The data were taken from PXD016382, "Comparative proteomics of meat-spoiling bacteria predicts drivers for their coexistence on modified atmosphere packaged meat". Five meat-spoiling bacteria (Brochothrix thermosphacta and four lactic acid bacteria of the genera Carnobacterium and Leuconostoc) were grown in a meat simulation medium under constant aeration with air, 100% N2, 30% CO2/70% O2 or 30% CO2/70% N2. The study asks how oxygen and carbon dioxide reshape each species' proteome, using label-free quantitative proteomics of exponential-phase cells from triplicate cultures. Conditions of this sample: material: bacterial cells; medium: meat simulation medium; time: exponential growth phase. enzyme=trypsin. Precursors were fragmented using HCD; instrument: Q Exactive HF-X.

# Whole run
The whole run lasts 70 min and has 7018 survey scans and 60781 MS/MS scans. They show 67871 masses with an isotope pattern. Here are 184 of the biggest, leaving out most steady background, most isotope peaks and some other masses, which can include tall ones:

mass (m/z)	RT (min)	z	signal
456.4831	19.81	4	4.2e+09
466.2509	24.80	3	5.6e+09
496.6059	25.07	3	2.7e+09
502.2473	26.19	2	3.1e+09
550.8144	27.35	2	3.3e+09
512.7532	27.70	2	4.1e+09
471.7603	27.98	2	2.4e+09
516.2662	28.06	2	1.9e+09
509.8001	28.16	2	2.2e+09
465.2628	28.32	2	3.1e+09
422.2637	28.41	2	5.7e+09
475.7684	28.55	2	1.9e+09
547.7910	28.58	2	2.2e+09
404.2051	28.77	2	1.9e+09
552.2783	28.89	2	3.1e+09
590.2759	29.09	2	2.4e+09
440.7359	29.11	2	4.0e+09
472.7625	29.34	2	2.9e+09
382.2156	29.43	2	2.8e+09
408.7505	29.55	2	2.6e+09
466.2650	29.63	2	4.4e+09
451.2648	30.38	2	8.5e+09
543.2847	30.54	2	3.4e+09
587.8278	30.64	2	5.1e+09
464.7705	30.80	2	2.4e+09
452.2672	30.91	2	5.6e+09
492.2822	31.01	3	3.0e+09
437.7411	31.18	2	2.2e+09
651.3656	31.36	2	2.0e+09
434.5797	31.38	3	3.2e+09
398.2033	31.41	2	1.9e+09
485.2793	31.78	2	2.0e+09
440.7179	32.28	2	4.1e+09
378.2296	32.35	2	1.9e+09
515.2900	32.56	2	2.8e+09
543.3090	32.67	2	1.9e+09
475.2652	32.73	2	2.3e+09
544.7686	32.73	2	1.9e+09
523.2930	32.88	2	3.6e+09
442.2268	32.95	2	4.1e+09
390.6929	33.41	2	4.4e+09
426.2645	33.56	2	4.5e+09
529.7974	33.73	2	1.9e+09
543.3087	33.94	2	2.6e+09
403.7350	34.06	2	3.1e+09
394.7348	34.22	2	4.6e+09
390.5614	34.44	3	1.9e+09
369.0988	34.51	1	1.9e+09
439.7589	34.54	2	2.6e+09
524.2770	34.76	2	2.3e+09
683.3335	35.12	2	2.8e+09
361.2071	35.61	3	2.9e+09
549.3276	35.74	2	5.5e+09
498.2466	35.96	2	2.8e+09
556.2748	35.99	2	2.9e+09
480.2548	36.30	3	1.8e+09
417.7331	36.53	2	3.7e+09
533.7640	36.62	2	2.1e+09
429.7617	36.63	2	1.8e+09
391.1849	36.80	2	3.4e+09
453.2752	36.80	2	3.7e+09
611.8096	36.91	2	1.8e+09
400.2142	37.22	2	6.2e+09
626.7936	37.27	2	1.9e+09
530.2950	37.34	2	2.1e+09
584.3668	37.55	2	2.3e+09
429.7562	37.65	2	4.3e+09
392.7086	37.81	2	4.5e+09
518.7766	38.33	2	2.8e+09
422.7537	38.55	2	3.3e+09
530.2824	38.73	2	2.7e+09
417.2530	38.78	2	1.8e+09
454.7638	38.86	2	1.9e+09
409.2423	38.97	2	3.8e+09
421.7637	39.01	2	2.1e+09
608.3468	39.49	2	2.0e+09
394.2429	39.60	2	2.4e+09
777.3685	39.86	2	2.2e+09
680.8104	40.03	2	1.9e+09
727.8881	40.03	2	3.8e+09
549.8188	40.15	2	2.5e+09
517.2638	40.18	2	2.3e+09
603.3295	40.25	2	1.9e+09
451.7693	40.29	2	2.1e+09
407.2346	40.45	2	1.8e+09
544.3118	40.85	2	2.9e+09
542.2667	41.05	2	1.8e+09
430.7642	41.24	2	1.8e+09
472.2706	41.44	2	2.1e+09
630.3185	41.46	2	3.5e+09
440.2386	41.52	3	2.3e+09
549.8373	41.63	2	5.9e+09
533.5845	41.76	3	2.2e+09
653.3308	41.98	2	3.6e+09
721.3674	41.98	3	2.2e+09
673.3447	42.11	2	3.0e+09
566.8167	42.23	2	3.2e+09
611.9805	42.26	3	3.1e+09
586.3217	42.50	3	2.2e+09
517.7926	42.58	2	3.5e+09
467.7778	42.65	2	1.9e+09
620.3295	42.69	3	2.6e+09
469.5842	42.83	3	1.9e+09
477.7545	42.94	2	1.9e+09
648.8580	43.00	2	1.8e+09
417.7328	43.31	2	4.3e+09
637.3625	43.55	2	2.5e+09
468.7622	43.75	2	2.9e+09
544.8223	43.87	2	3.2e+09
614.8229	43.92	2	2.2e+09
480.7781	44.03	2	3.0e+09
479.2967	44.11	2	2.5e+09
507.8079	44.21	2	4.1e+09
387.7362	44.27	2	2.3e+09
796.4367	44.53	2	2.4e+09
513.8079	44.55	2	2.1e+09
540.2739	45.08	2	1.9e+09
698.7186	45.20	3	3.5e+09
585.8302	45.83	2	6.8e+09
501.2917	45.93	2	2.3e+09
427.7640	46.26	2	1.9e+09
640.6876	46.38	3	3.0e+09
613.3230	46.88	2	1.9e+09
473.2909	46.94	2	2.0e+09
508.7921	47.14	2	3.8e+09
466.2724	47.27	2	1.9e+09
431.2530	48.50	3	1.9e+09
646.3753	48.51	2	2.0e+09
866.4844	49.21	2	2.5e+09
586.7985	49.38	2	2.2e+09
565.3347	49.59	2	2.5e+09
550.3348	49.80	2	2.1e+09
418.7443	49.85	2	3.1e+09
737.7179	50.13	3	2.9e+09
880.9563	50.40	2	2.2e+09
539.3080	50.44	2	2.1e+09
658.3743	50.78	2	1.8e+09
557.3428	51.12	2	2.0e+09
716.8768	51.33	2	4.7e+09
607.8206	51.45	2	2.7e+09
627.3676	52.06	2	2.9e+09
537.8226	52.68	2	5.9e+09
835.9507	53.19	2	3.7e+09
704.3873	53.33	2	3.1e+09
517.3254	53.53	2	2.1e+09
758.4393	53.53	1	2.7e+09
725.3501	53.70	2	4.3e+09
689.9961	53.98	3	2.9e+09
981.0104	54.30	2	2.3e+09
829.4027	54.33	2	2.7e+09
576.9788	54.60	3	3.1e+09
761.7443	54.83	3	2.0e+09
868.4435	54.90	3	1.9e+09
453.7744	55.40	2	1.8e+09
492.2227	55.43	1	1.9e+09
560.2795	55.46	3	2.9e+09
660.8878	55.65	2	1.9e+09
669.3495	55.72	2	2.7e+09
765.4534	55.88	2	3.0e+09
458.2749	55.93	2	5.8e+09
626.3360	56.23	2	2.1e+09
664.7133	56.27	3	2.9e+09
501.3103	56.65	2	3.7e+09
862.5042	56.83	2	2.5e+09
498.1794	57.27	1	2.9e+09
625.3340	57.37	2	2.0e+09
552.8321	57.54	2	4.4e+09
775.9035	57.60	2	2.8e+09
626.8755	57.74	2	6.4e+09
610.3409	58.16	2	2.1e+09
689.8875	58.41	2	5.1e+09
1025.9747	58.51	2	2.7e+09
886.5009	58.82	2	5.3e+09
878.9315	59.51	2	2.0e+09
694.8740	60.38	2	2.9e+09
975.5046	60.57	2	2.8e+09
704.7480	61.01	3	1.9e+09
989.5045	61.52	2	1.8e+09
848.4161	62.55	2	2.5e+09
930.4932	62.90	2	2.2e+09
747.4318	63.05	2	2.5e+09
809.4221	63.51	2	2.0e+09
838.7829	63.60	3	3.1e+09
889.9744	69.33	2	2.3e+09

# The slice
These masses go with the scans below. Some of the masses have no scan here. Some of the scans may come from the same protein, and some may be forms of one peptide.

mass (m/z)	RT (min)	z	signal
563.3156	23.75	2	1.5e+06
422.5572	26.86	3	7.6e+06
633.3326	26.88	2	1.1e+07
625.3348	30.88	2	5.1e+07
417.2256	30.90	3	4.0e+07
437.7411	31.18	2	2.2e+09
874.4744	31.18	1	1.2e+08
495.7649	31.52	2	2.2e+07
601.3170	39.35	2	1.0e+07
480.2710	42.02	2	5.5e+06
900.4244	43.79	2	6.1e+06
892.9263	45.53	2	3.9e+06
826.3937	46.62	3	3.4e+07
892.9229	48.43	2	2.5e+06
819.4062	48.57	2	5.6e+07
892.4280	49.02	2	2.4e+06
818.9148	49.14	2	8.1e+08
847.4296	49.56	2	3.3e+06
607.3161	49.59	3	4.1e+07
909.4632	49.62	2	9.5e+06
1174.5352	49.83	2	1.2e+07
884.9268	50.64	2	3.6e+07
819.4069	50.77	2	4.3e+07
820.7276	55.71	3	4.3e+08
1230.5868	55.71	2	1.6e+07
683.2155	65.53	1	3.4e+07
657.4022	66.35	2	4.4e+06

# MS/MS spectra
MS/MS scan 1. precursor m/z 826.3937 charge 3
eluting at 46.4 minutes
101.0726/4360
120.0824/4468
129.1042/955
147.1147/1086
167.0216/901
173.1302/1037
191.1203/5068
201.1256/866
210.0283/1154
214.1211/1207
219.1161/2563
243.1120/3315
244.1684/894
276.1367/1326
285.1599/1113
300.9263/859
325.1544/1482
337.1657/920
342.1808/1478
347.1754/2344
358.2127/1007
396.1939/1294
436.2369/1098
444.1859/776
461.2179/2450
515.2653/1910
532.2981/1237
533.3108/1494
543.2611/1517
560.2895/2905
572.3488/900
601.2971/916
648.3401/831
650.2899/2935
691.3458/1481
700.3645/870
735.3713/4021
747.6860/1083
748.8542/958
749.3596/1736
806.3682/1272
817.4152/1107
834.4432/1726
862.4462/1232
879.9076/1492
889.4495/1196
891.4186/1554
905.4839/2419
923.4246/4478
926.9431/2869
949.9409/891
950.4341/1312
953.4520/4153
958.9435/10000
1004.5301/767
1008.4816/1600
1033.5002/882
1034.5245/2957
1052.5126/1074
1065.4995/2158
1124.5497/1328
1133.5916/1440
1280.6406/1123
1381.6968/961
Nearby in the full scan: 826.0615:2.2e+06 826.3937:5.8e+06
Possible identities:
1. AFQNVASFDDTM[+15.9949]VEAVSDETRK isolated at M+1, 0.99
Source protein: Universal stress protein (KII88_08655, A0AB35G1F1)
Annotation: 101.07 imm Q; 120.08 imm F; 129.10 y1-H2O+; 147.11 y1+; 191.12 a2+; 214.12 internal-NV; 219.12 b2+; 243.11 internal-QN; 276.14 internal-FQ; 285.16 internal-NVA; 342.18 internal-QNV; 347.18 b3+; 461.22 b4+; 532.30 a5+; 533.31 y4+; 543.26 b5-NH3+; 560.29 b5+; 648.34 y5+; 691.35 y12++; 735.37 y6+; 748.85 y13++; 749.36 y13++ isotope; 806.37 y14++; 817.42 y7-NH3+; 834.44 y7+; 879.91 y15++; 891.42 y16-CH4SO++; 905.48 y8+; 923.42 y16++; 926.94 y17-CH4SO++; 949.94 y17-H2O++; 950.43 y17-NH3++; 958.94 y17++; 1008.48 y18++; 1033.50 y19-CH4SO++; 1034.52 y9+; 1065.50 y19++; 1133.59 y10+; 1280.64 y11+

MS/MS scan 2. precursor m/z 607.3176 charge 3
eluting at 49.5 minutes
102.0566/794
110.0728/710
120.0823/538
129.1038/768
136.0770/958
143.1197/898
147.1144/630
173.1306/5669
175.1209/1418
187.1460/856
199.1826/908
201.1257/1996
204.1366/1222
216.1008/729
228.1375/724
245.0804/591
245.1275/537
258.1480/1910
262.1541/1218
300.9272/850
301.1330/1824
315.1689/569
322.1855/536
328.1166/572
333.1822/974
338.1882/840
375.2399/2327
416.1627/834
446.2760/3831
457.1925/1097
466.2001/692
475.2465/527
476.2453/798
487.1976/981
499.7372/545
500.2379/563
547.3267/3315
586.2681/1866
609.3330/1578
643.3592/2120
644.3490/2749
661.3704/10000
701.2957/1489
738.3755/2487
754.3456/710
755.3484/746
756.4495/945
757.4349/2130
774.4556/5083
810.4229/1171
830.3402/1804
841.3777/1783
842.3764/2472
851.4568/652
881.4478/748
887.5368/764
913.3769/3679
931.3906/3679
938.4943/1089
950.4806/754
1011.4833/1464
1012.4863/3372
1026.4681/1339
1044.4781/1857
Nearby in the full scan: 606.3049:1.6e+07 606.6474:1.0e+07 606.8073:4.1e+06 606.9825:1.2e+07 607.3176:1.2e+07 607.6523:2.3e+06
Possible identities:
1. YHDAVDETLLNTAISR isolated at M+2, 0.99
Source protein: Phosphatidylglycerophosphatase A (KII88_03665, A0AB35FY82)
Annotation: 102.06 imm E; 110.07 imm H; 136.08 imm Y; 173.13 internal-IS-CO; 175.12 y1+; 201.13 internal-IS; 216.10 internal-NT; 228.14 internal-LN; 245.08 internal-DE; 245.13 y2-NH3+; 262.15 y2+; 301.13 b2+; 322.19 y6-H2O++; 375.24 y3+; 416.16 b3+; 446.28 y4+; 457.19 b8-H2O++; 466.20 b8++; 487.20 b4+; 547.33 y5+; 586.27 b5+; 643.36 y6-H2O+; 644.35 y6-NH3+; 661.37 y6+; 701.30 b6+; 756.45 y7-H2O+; 757.43 y7-NH3+; 774.46 y7+; 830.34 b7+; 887.54 y8+; 913.38 b8-H2O+; 931.39 b8+; 1026.47 b9-H2O+; 1044.48 b9+

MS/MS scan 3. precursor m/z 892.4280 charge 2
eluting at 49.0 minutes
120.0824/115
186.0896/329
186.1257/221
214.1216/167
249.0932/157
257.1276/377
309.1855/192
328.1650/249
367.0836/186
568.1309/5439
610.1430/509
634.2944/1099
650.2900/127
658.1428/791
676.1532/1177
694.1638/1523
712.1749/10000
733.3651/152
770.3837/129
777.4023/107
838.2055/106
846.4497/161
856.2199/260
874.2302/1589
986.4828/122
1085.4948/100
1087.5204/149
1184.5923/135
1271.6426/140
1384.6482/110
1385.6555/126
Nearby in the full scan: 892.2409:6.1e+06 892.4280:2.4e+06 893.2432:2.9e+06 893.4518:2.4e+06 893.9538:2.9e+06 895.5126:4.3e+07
Possible identities:
1. NAAAAGELDAEDLTFM[+15.9949]K isolated at M+1, 0.90
Source protein: HlyC/CorC family transporter (KII88_06405, A0AB35G0N2)
Annotation: 120.08 imm F; 186.09 b2+; 257.13 b3+; 328.17 b4+; 770.38 y6+; 1085.49 y9+; 1384.65 y12+; 1385.66 y12+ isotope

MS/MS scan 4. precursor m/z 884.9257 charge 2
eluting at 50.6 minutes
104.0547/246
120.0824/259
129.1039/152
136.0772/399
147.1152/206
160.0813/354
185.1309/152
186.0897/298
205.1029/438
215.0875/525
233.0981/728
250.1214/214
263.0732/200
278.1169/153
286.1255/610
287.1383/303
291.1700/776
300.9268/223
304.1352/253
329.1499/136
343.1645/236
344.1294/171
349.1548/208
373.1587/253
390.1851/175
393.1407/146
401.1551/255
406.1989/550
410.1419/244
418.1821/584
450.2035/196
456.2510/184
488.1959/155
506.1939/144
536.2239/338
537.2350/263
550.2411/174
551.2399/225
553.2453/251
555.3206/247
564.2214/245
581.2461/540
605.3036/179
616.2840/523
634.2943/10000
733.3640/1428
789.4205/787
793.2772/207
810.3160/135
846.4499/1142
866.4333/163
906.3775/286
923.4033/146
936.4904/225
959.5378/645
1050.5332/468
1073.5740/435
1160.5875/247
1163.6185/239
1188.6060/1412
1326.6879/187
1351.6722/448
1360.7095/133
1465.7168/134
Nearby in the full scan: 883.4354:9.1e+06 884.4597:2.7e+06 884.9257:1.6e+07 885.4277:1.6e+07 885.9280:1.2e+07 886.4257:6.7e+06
Possible identities:
1. MTANYN[+0.9840]NILVPMDGSK, 0.98
Source protein: Universal stress protein (KII88_08655, A0AB35G1F1)
Annotation: 104.05 imm M; 129.10 y1-H2O+; 136.08 imm Y; 147.12 y1+; 186.09 internal-AN; 205.10 a2+; 215.09 b2-H2O+; 233.10 b2+; 250.12 internal-NY-CO; 278.12 internal-NY; 286.13 b3-H2O+; 287.14 internal-TAN; 291.17 y3+; 304.14 b3+; 343.16 internal-N[+0.9840]NI; 344.13 internal-PMD; 349.15 internal-ANY; 390.19 a4+; 401.16 b4-NH3+; 406.20 y4+; 418.18 b4+; 450.20 internal-TANY; 456.25 internal-N[+0.9840]NIL; 537.24 y5+; 564.22 b5-NH3+; 581.25 b5+; 616.28 y6-H2O+; 634.29 y6+; 733.36 y7+; 810.32 b7+; 846.45 y8+; 906.38 b8-NH3+; 923.40 b8+; 959.54 y9+; 1073.57 y10+; 1188.61 y11+; 1351.67 y12+; 1465.72 y13+

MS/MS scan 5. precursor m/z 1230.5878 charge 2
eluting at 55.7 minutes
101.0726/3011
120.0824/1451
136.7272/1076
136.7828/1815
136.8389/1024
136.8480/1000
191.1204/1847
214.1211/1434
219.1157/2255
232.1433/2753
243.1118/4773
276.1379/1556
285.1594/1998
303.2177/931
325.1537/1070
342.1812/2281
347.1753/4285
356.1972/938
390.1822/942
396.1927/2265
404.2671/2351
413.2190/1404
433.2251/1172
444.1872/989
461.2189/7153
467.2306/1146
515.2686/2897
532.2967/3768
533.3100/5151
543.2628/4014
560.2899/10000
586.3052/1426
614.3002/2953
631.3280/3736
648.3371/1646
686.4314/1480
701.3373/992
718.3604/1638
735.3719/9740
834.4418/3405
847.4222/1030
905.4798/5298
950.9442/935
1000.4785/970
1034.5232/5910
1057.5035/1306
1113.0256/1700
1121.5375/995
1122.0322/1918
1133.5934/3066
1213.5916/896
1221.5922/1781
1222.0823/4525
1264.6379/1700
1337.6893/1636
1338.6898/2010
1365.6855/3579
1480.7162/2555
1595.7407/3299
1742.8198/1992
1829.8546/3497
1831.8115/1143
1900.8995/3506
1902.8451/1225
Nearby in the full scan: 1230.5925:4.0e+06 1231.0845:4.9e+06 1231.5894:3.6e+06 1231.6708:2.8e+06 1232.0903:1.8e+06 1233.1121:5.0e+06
Possible identities:
1. AFQNVASFDDTMVEAVSDETRK, 0.99
Source protein: Universal stress protein (KII88_08655, A0AB35G1F1)
Annotation: 101.07 imm Q; 120.08 imm F; 191.12 a2+; 214.12 internal-NV; 219.12 b2+; 243.11 internal-QN; 276.14 internal-FQ; 285.16 internal-NVA; 303.22 y2+; 342.18 internal-QNV; 347.18 b3+; 390.18 internal-FQN; 404.27 y3+; 413.22 internal-QNVA; 433.23 a4+; 461.22 b4+; 532.30 a5+; 533.31 y4+; 543.26 b5-NH3+; 560.29 b5+; 614.30 b6-NH3+; 631.33 b6+; 648.34 y5+; 701.34 b7-NH3+; 718.36 b7+; 735.37 y6+; 834.44 y7+; 847.42 b8-H2O+; 905.48 y8+; 950.94 y17++; 1000.48 y18++; 1034.52 y9+; 1057.50 y19++; 1113.03 y20-NH3++; 1121.54 y20++; 1122.03 y20++ isotope; 1133.59 y10+; 1222.08 prec-NH3++; 1264.64 y11+; 1365.69 y12+; 1480.72 y13+; 1595.74 y14+; 1742.82 y15+; 1829.85 y16+

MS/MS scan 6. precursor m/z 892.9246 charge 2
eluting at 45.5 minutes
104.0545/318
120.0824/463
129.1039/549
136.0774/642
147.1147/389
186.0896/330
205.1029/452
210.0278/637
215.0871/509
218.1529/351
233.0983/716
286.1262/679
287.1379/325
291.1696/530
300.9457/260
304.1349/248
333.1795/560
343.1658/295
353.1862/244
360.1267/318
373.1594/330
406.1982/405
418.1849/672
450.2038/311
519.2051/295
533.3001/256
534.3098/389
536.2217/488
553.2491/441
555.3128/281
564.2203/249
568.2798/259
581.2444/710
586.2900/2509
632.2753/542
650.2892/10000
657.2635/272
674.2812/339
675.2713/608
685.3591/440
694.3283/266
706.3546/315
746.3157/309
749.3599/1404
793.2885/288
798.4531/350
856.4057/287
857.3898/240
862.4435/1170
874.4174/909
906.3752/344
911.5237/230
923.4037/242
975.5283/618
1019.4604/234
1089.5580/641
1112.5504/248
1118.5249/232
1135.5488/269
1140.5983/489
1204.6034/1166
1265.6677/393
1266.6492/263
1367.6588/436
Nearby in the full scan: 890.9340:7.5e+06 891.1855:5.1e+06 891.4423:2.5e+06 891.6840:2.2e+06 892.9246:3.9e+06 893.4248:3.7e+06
Relative to scan 4, this peptide measures about 16.00 Da heavier. The peaks in common include that scan's b2+, b3+, b4+, b5+, b8+, y1+, y3+ and y4+. Shifted by that mass: that scan's y6+ to 650.29, y7+ to 749.36, y8+ to 862.44, y9+ to 975.53, y11+ to 1204.60.
Possible identities:
1. MTANYN[+0.9840]NILVPM[+15.9949]DGSK, 0.90
Source protein: Universal stress protein (KII88_08655, A0AB35G1F1)
Annotation: 104.05 imm M; 129.10 y1-H2O+; 136.08 imm Y; 147.11 y1+; 186.09 internal-AN; 205.10 a2+; 215.09 b2-H2O+; 233.10 b2+; 286.13 b3-H2O+; 287.14 internal-TAN; 291.17 y3+; 304.13 b3+; 343.17 internal-N[+0.9840]NI; 360.13 internal-PM[+15.9949]D; 406.20 y4+; 418.18 b4+; 450.20 internal-TANY; 553.25 a5+; 564.22 b5-NH3+; 581.24 b5+; 586.29 y6-CH4SO+; 632.28 y6-H2O+; 650.29 y6+; 685.36 y7-CH4SO+; 749.36 y7+; 793.29 b7-NH3+; 862.44 y8+; 906.38 b8-NH3+; 911.52 y9-CH4SO+; 923.40 b8+; 975.53 y9+; 1019.46 b9-NH3+; 1118.52 b10-NH3+; 1135.55 b10+; 1140.60 y11-CH4SO+; 1204.60 y11+; 1367.66 y12+

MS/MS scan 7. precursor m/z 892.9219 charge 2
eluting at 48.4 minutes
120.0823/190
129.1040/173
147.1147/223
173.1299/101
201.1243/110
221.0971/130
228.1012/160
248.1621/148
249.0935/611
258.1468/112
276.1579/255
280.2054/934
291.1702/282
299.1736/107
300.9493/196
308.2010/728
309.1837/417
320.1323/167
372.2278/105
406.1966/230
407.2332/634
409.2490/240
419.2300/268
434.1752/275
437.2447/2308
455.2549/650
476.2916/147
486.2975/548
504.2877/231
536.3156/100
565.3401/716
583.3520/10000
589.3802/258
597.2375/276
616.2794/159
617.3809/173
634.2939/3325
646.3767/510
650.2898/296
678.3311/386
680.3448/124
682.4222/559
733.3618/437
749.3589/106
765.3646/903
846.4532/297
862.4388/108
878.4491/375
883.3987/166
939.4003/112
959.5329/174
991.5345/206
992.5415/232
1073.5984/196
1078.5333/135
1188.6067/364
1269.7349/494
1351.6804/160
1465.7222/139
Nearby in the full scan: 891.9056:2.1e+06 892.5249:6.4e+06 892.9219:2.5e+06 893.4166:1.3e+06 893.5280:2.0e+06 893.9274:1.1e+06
Possible identities:
1. M[+15.9949]TANYNN[+0.9840]ILVPMDGSK, 0.50
2. M[+15.9949]TANYN[+0.9840]NILVPMDGSK, 0.50
Too few site-determining ions to place the modification firmly.
Source protein: Universal stress protein (KII88_08655, A0AB35G1F1)
Annotation under the best match: 129.10 y1-H2O+; 147.11 y1+; 221.10 a2+; 249.09 b2+; 291.17 y3+; 320.13 b3+; 406.20 y4+; 434.18 b4+; 597.24 b5+; 616.28 y6-H2O+; 634.29 y6+; 733.36 y7+; 846.45 y8+; 939.40 b8+; 959.53 y9+; 1188.61 y11+; 1351.68 y12+; 1465.72 y13+

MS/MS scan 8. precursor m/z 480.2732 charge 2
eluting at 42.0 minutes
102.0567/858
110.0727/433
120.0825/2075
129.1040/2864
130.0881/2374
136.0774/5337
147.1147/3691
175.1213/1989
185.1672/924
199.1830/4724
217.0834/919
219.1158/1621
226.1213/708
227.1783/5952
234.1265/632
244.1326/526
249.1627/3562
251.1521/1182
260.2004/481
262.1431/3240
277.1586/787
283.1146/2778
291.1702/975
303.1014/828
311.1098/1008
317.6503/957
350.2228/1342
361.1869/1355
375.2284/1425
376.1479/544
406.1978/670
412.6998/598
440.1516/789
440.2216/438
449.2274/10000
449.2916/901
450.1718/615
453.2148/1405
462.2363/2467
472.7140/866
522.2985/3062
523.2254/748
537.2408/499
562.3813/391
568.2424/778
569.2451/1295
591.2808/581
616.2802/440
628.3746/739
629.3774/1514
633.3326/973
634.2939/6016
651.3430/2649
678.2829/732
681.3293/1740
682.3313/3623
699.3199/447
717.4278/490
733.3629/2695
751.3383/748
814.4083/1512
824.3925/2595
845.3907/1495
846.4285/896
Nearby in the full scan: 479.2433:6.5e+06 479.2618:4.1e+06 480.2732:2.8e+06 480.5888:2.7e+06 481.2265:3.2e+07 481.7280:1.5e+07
Relative to scan 4, this peptide measures about 809.31 Da lighter. Recurring here: scan 4's y1+, y3+, y4+, y5+, y6+ and y7+.
Possible identities:
1. ILVPMDGSK, 0.99
Source protein: Universal stress protein (KII88_08655, A0AB35G1F1)
Annotation: 129.10 y1-H2O+; 130.09 y1-NH3+; 147.11 y1+; 199.18 a2+; 227.18 b2+; 291.17 y3+; 317.65 y6++; 406.20 y4+; 537.24 y5+; 616.28 y6-H2O+; 634.29 y6+; 733.36 y7+

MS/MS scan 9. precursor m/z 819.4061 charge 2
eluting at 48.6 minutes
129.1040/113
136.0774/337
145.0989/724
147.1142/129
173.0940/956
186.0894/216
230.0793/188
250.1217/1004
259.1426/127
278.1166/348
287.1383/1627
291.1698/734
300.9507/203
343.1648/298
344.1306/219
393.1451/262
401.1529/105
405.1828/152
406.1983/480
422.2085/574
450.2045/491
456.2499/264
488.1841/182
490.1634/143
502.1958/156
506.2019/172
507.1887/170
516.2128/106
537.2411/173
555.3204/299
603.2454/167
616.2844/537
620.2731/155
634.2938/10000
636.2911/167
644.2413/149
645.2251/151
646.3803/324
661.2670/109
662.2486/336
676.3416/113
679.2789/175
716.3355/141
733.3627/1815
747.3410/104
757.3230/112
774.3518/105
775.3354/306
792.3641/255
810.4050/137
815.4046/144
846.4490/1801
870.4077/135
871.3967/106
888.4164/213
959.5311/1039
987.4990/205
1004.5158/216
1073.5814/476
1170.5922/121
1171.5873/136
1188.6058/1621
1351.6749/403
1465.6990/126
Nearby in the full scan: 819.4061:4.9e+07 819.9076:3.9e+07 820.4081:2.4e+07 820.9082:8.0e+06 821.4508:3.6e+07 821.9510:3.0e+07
Against scan 4, the neutral mass is about 131.04 Da lighter. Recurring here: scan 4's y5+, y6+, y7+, y8+, y9+, y10+, y11+ and y12+. Moved by the same mass: scan 4's b3+ to 173.09 (b2+ here), b4+ to 287.14 (b3+ here), b5+ to 450.20 (b4+ here), b7+ to 679.28 (b6+ here), b8+ to 792.36 (b7+ here).
Possible identities:
1. TANYN[+0.9840]NILVPMDGSK, 0.98
Source protein: Universal stress protein (KII88_08655, A0AB35G1F1)
Annotation: 129.10 y1-H2O+; 136.08 imm Y; 145.10 a2+; 147.11 y1+; 173.09 b2+; 186.09 internal-AN; 230.08 internal-N[+0.9840]N; 250.12 internal-NY-CO; 259.14 a3+; 278.12 internal-NY; 287.14 b3+; 291.17 y3+; 343.16 internal-N[+0.9840]NI; 344.13 internal-PMD; 393.15 internal-NYN[+0.9840]; 401.15 internal-PMDG; 406.20 y4+; 422.21 a4+; 450.20 b4+; 456.25 internal-N[+0.9840]NIL; 488.18 internal-PMDGS; 507.19 internal-NYN[+0.9840]N; 537.24 y5+; 616.28 y6-H2O+; 634.29 y6+; 661.27 b6-H2O+; 662.25 b6-NH3+; 676.34 y12++; 679.28 b6+; 716.34 y7-NH3+; 733.36 y7+; 774.35 b7-H2O+; 775.34 b7-NH3+; 792.36 b7+; 810.41 prec-H2O++; 846.45 y8+; 888.42 b8-NH3+; 959.53 y9+; 987.50 b9-NH3+; 1004.52 b9+; 1073.58 y10+; 1170.59 y11-H2O+; 1171.59 y11-NH3+; 1188.61 y11+; 1351.67 y12+

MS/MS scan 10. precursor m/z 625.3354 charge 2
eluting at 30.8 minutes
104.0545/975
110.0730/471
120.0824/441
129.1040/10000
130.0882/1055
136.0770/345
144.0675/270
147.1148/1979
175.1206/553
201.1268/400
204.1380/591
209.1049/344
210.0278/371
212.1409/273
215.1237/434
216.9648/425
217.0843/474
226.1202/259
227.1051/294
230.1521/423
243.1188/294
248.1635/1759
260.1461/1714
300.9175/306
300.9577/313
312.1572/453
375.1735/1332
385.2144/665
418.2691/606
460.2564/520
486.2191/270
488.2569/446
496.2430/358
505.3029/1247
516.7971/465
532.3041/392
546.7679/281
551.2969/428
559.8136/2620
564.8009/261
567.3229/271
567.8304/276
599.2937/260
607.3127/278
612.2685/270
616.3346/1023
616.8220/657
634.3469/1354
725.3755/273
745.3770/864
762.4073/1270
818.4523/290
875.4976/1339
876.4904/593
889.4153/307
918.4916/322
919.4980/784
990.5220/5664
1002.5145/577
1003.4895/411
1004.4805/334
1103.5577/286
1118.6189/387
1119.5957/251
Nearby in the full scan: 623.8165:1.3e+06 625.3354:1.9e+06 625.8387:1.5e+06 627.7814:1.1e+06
Possible identities:
1. MKDLQESGITK, 0.99
Source protein: Phosphatidylglycerophosphatase A (KII88_03665, A0AB35FY82)
Annotation: 104.05 imm M; 129.10 y1-H2O+; 130.09 y1-NH3+; 147.11 y1+; 217.08 internal-ES; 230.15 y2-H2O+; 243.12 b2-NH3+; 248.16 y2+; 260.15 b2+; 375.17 b3+; 418.27 y4+; 488.26 b4+; 505.30 y5+; 551.30 y10-NH3++; 559.81 y10++; 599.29 b5-NH3+; 616.33 y6-H2O+; 616.82 prec-NH3++; 634.35 y6+; 745.38 y7-NH3+; 762.41 y7+; 875.50 y8+; 889.42 b8+; 990.52 y9+; 1002.51 b9+; 1103.56 b10+; 1118.62 y10+

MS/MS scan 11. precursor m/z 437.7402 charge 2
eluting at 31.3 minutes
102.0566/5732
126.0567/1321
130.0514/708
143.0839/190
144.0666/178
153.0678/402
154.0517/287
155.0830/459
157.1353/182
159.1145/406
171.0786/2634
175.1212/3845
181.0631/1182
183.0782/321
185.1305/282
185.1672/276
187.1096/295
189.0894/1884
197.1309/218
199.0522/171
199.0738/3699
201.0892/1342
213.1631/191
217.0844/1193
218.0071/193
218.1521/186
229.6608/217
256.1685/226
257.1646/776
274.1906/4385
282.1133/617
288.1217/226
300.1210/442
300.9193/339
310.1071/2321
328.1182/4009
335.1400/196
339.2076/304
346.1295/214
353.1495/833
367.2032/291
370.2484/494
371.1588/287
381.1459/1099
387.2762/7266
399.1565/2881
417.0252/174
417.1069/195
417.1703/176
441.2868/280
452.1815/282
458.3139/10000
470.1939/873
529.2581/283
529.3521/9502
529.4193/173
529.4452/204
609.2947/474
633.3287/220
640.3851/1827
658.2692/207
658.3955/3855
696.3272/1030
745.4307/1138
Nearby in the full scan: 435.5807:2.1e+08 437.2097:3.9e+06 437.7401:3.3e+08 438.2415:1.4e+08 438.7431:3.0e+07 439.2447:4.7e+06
Possible identities:
1. ESEAALVR, 0.99
Source protein: Universal stress protein (KII88_08655, A0AB35G1F1)
Annotation: 102.06 a1+; 143.08 internal-AA; 157.14 internal-AL-CO; 175.12 y1+; 183.08 internal-EA-H2O; 185.13 internal-AL; 185.17 internal-LV-CO; 189.09 a2+; 199.07 b2-H2O+; 201.09 internal-EA; 213.16 internal-LV; 217.08 b2+; 229.66 y4++; 256.17 internal-AAL; 257.16 y2-NH3+; 274.19 y2+; 288.12 internal-SEA; 328.12 b3-H2O+; 346.13 b3+; 370.25 y3-NH3+; 387.28 y3+; 399.16 b4-H2O+; 417.17 b4+; 441.29 y4-NH3+; 458.31 y4+; 470.19 b5-H2O+; 529.35 y5+; 640.39 y6-H2O+; 658.40 y6+; 745.43 y7+

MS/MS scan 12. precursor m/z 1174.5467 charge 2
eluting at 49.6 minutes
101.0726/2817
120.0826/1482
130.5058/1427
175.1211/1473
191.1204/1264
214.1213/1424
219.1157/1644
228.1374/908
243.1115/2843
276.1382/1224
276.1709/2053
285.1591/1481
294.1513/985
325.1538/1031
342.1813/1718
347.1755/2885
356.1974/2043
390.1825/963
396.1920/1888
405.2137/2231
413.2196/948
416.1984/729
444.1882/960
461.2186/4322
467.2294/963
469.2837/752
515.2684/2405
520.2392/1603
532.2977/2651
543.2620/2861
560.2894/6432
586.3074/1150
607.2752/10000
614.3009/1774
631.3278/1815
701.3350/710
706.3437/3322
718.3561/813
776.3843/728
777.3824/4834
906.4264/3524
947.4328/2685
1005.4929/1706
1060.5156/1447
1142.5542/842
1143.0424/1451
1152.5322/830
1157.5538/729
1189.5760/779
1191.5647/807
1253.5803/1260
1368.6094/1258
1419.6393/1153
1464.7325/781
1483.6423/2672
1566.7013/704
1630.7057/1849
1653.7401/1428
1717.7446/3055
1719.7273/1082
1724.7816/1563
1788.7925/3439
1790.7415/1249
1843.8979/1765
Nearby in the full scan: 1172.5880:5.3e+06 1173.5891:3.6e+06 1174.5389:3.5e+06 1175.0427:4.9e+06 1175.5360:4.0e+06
Against scan 5, this peptide measures about 112.08 Da lighter. Recurring here: that scan's b2+, b3+, b4+, b5+, b6+ and b7+. Shifted by that mass: scan 5's y11+ to 1152.53 (y10+ here), y12+ to 1253.58 (y11+ here), y13+ to 1368.61 (y12+ here), y14+ to 1483.64 (y13+ here), y15+ to 1630.71 (y14+ here).
Possible identities:
1. AFQNVASFDDTM[+15.9949]VEAVSDETR, 0.90
Source protein: Universal stress protein (KII88_08655, A0AB35G1F1)
Annotation: 101.07 imm Q; 120.08 imm F; 175.12 y1+; 191.12 a2+; 214.12 internal-NV; 219.12 b2+; 243.11 internal-QN; 276.14 internal-FQ; 276.17 y2+; 285.16 internal-NVA; 342.18 internal-QNV; 347.18 b3+; 390.18 internal-FQN; 405.21 y3+; 413.22 internal-QNVA; 444.19 b4-NH3+; 461.22 b4+; 520.24 y4+; 532.30 a5+; 543.26 b5-NH3+; 560.29 b5+; 607.28 y5+; 614.30 b6-NH3+; 631.33 b6+; 701.34 b7-NH3+; 706.34 y6+; 718.36 b7+; 777.38 y7+; 906.43 y8+; 1005.49 y9+; 1152.53 y10+; 1189.58 y11-CH4SO+; 1253.58 y11+; 1368.61 y12+; 1419.64 y13-CH4SO+; 1483.64 y13+; 1566.70 y14-CH4SO+; 1630.71 y14+; 1653.74 y15-CH4SO+; 1717.74 y15+; 1724.78 b16-NH3+; 1788.79 y16+

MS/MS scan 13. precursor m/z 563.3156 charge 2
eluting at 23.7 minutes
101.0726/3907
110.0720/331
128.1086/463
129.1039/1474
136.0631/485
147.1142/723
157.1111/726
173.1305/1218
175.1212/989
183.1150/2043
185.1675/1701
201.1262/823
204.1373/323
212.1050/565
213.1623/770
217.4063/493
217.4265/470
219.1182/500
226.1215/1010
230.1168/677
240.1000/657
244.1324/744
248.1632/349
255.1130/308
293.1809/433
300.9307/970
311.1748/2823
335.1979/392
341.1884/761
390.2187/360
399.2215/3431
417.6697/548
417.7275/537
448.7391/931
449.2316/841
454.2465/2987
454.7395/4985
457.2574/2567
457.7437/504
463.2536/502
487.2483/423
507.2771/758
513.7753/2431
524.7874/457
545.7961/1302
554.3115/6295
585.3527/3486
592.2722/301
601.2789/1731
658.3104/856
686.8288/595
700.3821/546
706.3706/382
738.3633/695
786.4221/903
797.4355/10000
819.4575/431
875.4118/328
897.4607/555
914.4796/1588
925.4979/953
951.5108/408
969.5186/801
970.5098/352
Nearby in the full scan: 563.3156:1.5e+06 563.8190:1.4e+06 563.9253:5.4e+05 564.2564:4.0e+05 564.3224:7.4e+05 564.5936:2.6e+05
Possible identities: unidentified

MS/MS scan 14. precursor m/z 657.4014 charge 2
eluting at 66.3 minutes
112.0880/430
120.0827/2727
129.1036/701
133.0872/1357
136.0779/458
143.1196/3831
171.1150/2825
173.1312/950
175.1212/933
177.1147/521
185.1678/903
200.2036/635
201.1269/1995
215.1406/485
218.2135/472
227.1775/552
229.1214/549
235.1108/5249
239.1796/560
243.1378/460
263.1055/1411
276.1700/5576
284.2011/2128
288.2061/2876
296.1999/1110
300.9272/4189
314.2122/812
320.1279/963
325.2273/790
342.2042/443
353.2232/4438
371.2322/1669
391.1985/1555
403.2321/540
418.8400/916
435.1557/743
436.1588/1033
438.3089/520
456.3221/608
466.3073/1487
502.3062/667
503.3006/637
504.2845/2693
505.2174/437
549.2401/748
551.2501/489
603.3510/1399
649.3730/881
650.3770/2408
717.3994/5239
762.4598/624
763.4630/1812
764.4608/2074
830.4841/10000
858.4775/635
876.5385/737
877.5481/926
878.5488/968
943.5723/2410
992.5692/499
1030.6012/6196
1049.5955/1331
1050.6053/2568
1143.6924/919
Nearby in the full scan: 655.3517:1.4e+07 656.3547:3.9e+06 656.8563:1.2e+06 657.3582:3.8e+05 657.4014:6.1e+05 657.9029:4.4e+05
Possible identities:
1. GILSILNVIDTR, 0.99
Source protein: Universal stress protein (KII88_08655, A0AB35G1F1)
Annotation: 112.09 imm R-NH3; 143.12 a2+; 171.12 b2+; 173.13 internal-LS-CO; 175.12 y1+; 201.13 internal-LS; 227.18 internal-IL; 229.12 internal-ID; 276.17 y2+; 284.20 b3+; 296.20 internal-ILS-H2O; 314.21 internal-ILS; 353.22 b4-H2O+; 371.23 b4+; 391.20 y3+; 466.31 b5-H2O+; 504.28 y4+; 603.35 y5+; 717.40 y6+; 830.48 y7+; 943.57 y8+; 1030.60 y9+; 1143.69 y10+

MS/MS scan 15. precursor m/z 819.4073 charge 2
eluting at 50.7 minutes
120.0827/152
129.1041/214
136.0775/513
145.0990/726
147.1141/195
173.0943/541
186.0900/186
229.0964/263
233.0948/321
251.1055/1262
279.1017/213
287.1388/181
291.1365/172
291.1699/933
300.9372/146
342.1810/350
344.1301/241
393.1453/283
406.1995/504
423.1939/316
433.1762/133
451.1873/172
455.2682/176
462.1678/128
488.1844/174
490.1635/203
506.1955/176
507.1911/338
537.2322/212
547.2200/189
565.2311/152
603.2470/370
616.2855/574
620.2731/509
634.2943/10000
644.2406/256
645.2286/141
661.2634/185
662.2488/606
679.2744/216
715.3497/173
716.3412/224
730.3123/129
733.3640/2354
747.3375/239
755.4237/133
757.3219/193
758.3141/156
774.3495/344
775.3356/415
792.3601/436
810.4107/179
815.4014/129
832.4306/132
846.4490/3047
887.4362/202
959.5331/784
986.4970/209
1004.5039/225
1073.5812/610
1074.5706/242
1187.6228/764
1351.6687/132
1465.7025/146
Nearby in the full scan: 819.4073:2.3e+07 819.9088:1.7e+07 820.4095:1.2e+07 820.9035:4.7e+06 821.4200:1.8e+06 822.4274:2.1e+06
Possible identities: not identified

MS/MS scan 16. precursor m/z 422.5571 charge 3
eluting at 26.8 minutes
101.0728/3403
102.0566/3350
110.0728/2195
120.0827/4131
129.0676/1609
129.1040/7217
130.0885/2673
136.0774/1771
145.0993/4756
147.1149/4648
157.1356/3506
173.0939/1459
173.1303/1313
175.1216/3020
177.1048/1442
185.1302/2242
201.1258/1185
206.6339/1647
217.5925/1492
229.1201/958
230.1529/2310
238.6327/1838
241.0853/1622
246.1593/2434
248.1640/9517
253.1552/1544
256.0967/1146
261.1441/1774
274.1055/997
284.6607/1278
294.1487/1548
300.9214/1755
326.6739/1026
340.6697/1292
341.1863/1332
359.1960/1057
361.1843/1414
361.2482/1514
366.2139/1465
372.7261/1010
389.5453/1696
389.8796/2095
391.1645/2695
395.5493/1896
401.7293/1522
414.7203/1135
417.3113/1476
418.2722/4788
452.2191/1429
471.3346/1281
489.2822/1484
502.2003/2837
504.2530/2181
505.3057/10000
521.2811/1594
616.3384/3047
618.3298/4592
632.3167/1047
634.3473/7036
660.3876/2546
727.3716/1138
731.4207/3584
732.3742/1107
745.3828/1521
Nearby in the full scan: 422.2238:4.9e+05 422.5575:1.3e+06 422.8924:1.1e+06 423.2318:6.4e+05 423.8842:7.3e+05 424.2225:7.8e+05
Against scan 10, the neutral mass is about 15.99 Da heavier. Recurring here: scan 10's y1+, y2+, y4+, y5+ and y6+. Moved by the same mass: that scan's b3+ to 391.16, b4+ to 504.25.
Possible identities:
1. M[+15.9949]KDLQESGITK, 0.99
Source protein: Phosphatidylglycerophosphatase A (KII88_03665, A0AB35FY82)
Annotation: 101.07 imm Q; 102.06 imm E; 129.10 y1-H2O+; 130.09 y1-NH3+; 147.11 y1+; 201.13 y4-NH3++; 230.15 y2-H2O+; 248.16 y2+; 253.16 y5++; 256.10 internal-ESG-H2O; 274.11 internal-ESG; 359.20 internal-SGIT; 361.25 y3+; 391.16 b3+; 418.27 y4+; 504.25 b4+; 505.31 y5+; 616.34 y6-H2O+; 632.32 b5+; 634.35 y6+; 745.38 y7-NH3+

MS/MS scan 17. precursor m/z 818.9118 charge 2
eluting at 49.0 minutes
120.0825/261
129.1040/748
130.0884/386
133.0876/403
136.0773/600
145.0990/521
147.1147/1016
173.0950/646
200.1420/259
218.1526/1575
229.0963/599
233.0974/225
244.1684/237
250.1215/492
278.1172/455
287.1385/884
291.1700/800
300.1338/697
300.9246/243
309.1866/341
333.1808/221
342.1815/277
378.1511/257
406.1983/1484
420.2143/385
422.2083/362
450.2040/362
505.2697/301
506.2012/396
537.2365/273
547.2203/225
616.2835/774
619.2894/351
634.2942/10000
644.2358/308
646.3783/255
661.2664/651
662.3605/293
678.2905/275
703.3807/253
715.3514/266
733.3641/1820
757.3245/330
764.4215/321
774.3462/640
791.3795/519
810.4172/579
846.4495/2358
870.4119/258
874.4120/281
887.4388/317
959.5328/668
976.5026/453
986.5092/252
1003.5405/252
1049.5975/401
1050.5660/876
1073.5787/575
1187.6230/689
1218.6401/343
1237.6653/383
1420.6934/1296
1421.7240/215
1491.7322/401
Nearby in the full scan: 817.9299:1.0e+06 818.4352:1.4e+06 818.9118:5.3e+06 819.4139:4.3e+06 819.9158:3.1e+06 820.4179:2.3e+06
Compared with scan 9, the neutral mass is about 0.99 Da lighter. The peaks in common include that scan's y3+, y4+, y5+, y6+, y7+, y8+, y9+ and y10+. Moved by the same mass: that scan's b6+ to 678.29, b7+ to 791.38, b9+ to 1003.54, y11+ to 1187.62.
Possible identities:
1. TANYNNILVPMDGSK, 0.99
Source protein: Universal stress protein (KII88_08655, A0AB35G1F1)
Annotation: 129.10 y1-H2O+; 130.09 y1-NH3+; 136.08 imm Y; 145.10 a2+; 147.11 y1+; 173.10 b2+; 229.10 internal-NN; 250.12 internal-NY-CO; 278.12 internal-NY; 287.14 b3+; 291.17 y3+; 342.18 internal-NNI; 406.20 y4+; 422.21 a4+; 450.20 b4+; 537.24 y5+; 547.22 b5-NH3+; 616.28 y6-H2O+; 634.29 y6+; 661.27 b6-NH3+; 678.29 b6+; 715.35 y7-H2O+; 733.36 y7+; 774.35 b7-NH3+; 791.38 b7+; 846.45 y8+; 887.44 b8-NH3+; 959.53 y9+; 986.51 b9-NH3+; 1003.54 b9+; 1073.58 y10+; 1187.62 y11+

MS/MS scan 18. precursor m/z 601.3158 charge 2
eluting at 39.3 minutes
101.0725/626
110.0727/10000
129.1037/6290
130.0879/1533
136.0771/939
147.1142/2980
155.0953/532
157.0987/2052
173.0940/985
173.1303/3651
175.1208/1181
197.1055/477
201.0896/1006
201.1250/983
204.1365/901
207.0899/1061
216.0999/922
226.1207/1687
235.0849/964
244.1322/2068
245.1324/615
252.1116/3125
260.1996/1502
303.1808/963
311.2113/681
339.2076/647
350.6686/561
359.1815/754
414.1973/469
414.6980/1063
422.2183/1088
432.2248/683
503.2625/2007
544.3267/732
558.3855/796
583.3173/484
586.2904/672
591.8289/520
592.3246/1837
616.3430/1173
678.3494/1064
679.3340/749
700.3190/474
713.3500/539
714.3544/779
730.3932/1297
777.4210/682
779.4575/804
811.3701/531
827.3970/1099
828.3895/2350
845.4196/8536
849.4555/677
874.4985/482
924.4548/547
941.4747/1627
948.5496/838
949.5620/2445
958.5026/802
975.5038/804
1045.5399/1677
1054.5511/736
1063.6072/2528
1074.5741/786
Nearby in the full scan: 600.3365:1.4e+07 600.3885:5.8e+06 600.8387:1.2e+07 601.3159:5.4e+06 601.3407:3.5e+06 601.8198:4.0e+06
Possible identities:
1. GVSINDIAEGAR, 0.90
Source protein: Phosphatidylglycerophosphatase A (KII88_03665, A0AB35FY82)
Annotation: 129.10 a2+; 157.10 b2+; 173.09 internal-AE-CO; 173.13 internal-SI-CO; 175.12 y1+; 201.09 internal-AE; 201.13 internal-SI; 226.12 b3-H2O+; 244.13 b3+; 303.18 y3+; 339.21 b4-H2O+; 414.70 y8-NH3++; 432.22 y4+; 503.26 y5+; 586.29 b6+; 616.34 y6+; 714.35 y7-NH3+; 828.39 y8-NH3+; 845.42 y8+; 941.47 y9-NH3+; 958.50 y9+; 1045.54 y10+

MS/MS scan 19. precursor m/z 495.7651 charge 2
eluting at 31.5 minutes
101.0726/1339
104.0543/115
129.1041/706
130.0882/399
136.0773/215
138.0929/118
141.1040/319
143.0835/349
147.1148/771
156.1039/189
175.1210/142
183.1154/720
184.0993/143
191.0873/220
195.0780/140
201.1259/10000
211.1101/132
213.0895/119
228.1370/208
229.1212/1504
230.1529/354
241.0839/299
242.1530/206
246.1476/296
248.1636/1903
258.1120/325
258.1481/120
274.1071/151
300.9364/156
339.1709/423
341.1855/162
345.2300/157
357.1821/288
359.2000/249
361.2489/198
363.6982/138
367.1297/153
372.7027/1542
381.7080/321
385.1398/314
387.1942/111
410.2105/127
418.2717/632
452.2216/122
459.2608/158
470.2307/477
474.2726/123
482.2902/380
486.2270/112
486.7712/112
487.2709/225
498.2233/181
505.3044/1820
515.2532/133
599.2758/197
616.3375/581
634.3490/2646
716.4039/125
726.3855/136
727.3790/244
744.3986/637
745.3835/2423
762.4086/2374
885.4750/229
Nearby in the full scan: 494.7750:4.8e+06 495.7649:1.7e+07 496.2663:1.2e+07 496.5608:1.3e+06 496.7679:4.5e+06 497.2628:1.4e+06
Relative to scan 10, this peptide measures about 259.14 Da lighter. Shared peaks include scan 10's y1+, y2+, y4+, y5+, y6+ and y7+. Shifted by that mass: that scan's b4+ to 229.12 (b2+ here).
Possible identities:
1. DLQESGITK, 0.99
Source protein: Phosphatidylglycerophosphatase A (KII88_03665, A0AB35FY82)
Annotation: 101.07 imm Q; 129.10 y1-H2O+; 130.09 y1-NH3+; 147.11 y1+; 201.13 a2+; 211.11 b2-H2O+; 229.12 b2+; 230.15 y2-H2O+; 242.15 internal-LQ; 248.16 y2+; 258.11 internal-QE; 258.15 internal-SGI; 274.11 internal-ESG; 339.17 b3-H2O+; 357.18 b3+; 359.20 internal-SGIT; 361.25 y3+; 372.70 y7-H2O++; 381.71 y7++; 387.19 internal-ESGI; 418.27 y4+; 486.23 b4+; 505.30 y5+; 616.34 y6-H2O+; 634.35 y6+; 744.40 y7-H2O+; 745.38 y7-NH3+; 762.41 y7+

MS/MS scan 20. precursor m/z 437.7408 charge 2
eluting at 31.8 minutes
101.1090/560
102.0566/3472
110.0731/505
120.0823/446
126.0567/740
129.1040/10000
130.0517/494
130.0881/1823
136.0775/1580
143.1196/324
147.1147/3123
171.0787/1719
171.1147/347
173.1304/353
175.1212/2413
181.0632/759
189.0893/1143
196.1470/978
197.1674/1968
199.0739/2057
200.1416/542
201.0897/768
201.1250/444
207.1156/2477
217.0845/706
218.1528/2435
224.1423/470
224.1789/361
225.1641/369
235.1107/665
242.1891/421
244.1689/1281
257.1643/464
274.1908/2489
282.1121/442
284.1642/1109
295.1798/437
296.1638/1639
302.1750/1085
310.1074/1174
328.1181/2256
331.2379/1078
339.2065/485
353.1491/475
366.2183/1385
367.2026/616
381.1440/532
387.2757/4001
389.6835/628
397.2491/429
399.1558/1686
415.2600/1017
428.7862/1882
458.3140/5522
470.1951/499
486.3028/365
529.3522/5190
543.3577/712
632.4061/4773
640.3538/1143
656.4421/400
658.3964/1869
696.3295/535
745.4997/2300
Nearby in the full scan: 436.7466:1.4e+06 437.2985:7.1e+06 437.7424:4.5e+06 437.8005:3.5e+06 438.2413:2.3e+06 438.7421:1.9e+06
The same precursor as scan 11 and at about the same time. The peaks in common include scan 11's b2+, y1+, y2+, y3+, y4+, y5+ and y6+.
Possible identities:
1. ESEAALVR, 0.99
Source protein: Universal stress protein (KII88_08655, A0AB35G1F1)
Annotation: 102.06 a1+; 175.12 y1+; 189.09 a2+; 199.07 b2-H2O+; 217.08 b2+; 257.16 y2-NH3+; 274.19 y2+; 328.12 b3-H2O+; 387.28 y3+; 399.16 b4-H2O+; 458.31 y4+; 470.20 b5-H2O+; 529.35 y5+; 658.40 y6+

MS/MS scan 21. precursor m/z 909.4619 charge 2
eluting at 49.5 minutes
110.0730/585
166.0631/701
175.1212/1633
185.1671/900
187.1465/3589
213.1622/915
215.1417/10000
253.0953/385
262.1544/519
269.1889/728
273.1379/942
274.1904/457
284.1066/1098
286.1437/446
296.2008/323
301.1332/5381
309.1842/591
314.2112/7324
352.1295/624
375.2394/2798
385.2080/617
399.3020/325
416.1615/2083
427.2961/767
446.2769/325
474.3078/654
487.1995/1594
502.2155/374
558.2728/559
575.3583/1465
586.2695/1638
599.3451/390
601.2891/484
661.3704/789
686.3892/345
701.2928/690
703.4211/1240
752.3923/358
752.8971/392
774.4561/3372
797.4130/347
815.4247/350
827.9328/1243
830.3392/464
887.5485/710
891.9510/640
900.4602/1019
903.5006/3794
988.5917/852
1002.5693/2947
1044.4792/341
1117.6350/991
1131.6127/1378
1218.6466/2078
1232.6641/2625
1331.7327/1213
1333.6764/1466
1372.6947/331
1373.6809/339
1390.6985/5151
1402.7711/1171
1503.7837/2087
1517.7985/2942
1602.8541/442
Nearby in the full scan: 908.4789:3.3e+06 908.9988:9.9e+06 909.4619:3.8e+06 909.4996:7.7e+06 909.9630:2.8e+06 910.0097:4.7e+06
Possible identities:
1. YHDAVDETLLNTAISR, 0.90
Source protein: Phosphatidylglycerophosphatase A (KII88_03665, A0AB35FY82)
Annotation: 110.07 imm H; 175.12 y1+; 262.15 y2+; 273.14 a2+; 286.14 internal-DAV; 301.13 b2+; 375.24 y3+; 416.16 b3+; 446.28 y4+; 487.20 b4+; 558.27 a5+; 586.27 b5+; 661.37 y6+; 701.29 b6+; 774.46 y7+; 827.93 y15++; 830.34 b7+; 887.55 y8+; 900.46 prec-H2O++; 988.59 y9+; 1044.48 b9+; 1117.64 y10+; 1232.66 y11+; 1331.73 y12+; 1402.77 y13+; 1517.80 y14+

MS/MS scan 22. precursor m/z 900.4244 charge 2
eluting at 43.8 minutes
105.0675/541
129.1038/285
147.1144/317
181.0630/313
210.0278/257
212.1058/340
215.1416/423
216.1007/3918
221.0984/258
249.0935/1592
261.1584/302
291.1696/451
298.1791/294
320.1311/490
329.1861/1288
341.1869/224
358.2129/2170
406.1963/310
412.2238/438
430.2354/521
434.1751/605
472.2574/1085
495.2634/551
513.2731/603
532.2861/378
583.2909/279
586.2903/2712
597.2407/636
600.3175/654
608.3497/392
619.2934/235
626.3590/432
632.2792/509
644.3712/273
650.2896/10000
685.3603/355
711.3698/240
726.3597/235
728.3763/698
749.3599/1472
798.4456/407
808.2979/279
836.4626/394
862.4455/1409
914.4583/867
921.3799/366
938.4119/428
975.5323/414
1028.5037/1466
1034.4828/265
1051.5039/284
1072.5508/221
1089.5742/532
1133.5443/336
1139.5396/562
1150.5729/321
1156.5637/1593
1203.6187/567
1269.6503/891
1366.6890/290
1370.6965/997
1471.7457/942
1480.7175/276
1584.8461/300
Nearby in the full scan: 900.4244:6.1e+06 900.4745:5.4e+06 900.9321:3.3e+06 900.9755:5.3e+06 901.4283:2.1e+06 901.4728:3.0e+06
Relative to scan 6, this peptide measures about 15.00 Da heavier. The peaks in common include scan 6's y1+, y3+, y4+, y6+, y7+, y8+ and y9+. Shifted by that mass: that scan's b8+ to 938.41, b10+ to 1150.57.
Possible identities:
1. M[+15.9949]TANYNNILVPM[+15.9949]DGSK, 0.90
Source protein: Universal stress protein (KII88_08655, A0AB35G1F1)
Annotation: 129.10 y1-H2O+; 147.11 y1+; 221.10 a2+; 249.09 b2+; 291.17 y3+; 320.13 b3+; 406.20 y4+; 434.18 b4+; 586.29 y6-CH4SO+; 597.24 b5+; 632.28 y6-H2O+; 650.29 y6+; 685.36 y7-CH4SO+; 749.36 y7+; 798.45 y8-CH4SO+; 808.30 b7-NH3+; 862.45 y8+; 921.38 b8-NH3+; 938.41 b8+; 975.53 y9+; 1034.48 b9-NH3+; 1051.50 b9+; 1072.55 y10-NH3+; 1089.57 y10+; 1133.54 b10-NH3+; 1150.57 b10+; 1203.62 y11+; 1366.69 y12+; 1480.72 y13+
Probable co-eluting peptide: SQLTTLQNWQQNPNK, charge 2, m/z 900.47; its peaks: 216.10 b2+; 261.16 y2+; 329.19 b3+; 358.21 y3+; 430.24 b4+; 472.26 y4+; 600.32 y5+; 644.37 b6+; 728.38 y6+; 914.46 y7+; 1028.50 y8+; 1156.56 y9+; 1269.65 y10+; 1370.70 y11+; 1471.75 y12+

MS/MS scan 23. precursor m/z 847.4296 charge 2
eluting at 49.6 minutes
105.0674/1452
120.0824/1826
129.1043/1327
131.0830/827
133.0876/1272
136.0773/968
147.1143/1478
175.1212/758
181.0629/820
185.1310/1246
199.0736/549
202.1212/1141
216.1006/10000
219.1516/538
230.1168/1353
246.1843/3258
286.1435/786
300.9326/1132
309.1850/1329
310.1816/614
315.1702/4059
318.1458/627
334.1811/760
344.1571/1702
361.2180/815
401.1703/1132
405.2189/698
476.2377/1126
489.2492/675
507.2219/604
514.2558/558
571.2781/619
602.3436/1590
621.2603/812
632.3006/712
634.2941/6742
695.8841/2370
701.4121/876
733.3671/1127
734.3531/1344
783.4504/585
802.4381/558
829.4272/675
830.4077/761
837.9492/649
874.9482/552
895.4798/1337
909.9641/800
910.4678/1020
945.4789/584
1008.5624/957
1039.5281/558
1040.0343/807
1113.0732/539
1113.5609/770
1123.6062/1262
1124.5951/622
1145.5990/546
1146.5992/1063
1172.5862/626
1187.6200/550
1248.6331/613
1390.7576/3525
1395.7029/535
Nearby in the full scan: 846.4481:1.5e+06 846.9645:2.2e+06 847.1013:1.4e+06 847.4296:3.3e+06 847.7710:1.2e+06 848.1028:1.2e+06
Relative to scan 17, this peptide measures about 57.04 Da heavier. Recurring here: scan 17's y1+, y6+, y7+ and y11+.
Possible identities:
1. [+57.0215]-TANYNNILVPMDGSK, 0.70
Source protein: Universal stress protein (KII88_08655, A0AB35G1F1), if the peptide is right
Annotation: 129.10 y1-H2O+; 131.08 a1+; 136.08 imm Y; 147.11 y1+; 202.12 a2+; 230.12 b2+; 344.16 b3+; 507.22 b4+; 621.26 b5+; 634.29 y6+; 733.37 y7+; 829.43 y8-NH3+; 1187.62 y11+

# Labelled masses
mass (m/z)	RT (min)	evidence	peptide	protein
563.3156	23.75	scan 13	unknown	-
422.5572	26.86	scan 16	M[+15.9949]KDLQESGITK	Phosphatidylglycerophosphatase A (A0AB35FY82)
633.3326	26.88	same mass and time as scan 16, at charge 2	M[+15.9949]KDLQESGITK	Phosphatidylglycerophosphatase A (A0AB35FY82)
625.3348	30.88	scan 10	MKDLQESGITK	Phosphatidylglycerophosphatase A (A0AB35FY82)
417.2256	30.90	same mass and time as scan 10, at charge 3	MKDLQESGITK	Phosphatidylglycerophosphatase A (A0AB35FY82)
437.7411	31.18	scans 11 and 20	ESEAALVR	Universal stress protein (A0AB35G1F1)
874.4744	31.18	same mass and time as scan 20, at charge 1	ESEAALVR	Universal stress protein (A0AB35G1F1)
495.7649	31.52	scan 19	DLQESGITK	Phosphatidylglycerophosphatase A (A0AB35FY82)
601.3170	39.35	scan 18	GVSINDIAEGAR	Phosphatidylglycerophosphatase A (A0AB35FY82)
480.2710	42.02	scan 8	ILVPMDGSK	Universal stress protein (A0AB35G1F1)
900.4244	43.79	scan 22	M[+15.9949]TANYNNILVPM[+15.9949]DGSK	Universal stress protein (A0AB35G1F1)
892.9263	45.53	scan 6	MTANYN[+0.9840]NILVPM[+15.9949]DGSK	Universal stress protein (A0AB35G1F1)
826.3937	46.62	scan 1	AFQNVASFDDTM[+15.9949]VEAVSDETRK isolated at M+1	Universal stress protein (A0AB35G1F1)
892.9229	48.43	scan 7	M[+15.9949]TANYNN[+0.9840]ILVPMDGSK (site uncertain)	Universal stress protein (A0AB35G1F1)
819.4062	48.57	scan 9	TANYN[+0.9840]NILVPMDGSK	Universal stress protein (A0AB35G1F1)
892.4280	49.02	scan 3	NAAAAGELDAEDLTFM[+15.9949]K isolated at M+1	HlyC/CorC family transporter (A0AB35G0N2)
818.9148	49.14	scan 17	TANYNNILVPMDGSK	Universal stress protein (A0AB35G1F1)
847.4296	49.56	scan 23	[+57.0215]-TANYNNILVPMDGSK (uncertain)	Universal stress protein (A0AB35G1F1), if the peptide is right
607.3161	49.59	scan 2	YHDAVDETLLNTAISR isolated at M+2	Phosphatidylglycerophosphatase A (A0AB35FY82)
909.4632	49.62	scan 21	YHDAVDETLLNTAISR	Phosphatidylglycerophosphatase A (A0AB35FY82)
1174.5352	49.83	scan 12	AFQNVASFDDTM[+15.9949]VEAVSDETR	Universal stress protein (A0AB35G1F1)
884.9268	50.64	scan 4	MTANYN[+0.9840]NILVPMDGSK	Universal stress protein (A0AB35G1F1)
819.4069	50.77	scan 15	unknown	-
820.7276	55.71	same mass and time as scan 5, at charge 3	AFQNVASFDDTMVEAVSDETRK	Universal stress protein (A0AB35G1F1)
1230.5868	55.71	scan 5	AFQNVASFDDTMVEAVSDETRK	Universal stress protein (A0AB35G1F1)
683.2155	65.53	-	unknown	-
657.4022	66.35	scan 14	GILSILNVIDTR	Universal stress protein (A0AB35G1F1)

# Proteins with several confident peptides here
- Scans 1, 4, 5, 6, 7, 8, 9, 11, 12, 14, 17, 20 and 22: 7 peptides of Universal stress protein (KII88_08655, A0AB35G1F1). These scans cover residues 1-24 and 36-69 of its 147 residues. Scan 23 may belong here too.
- Scans 2, 10, 16, 18, 19 and 21: 4 peptides of Phosphatidylglycerophosphatase A (KII88_03665, A0AB35FY82). These scans cover residues 1-11, 16-27 and 34-49 of its 161 residues.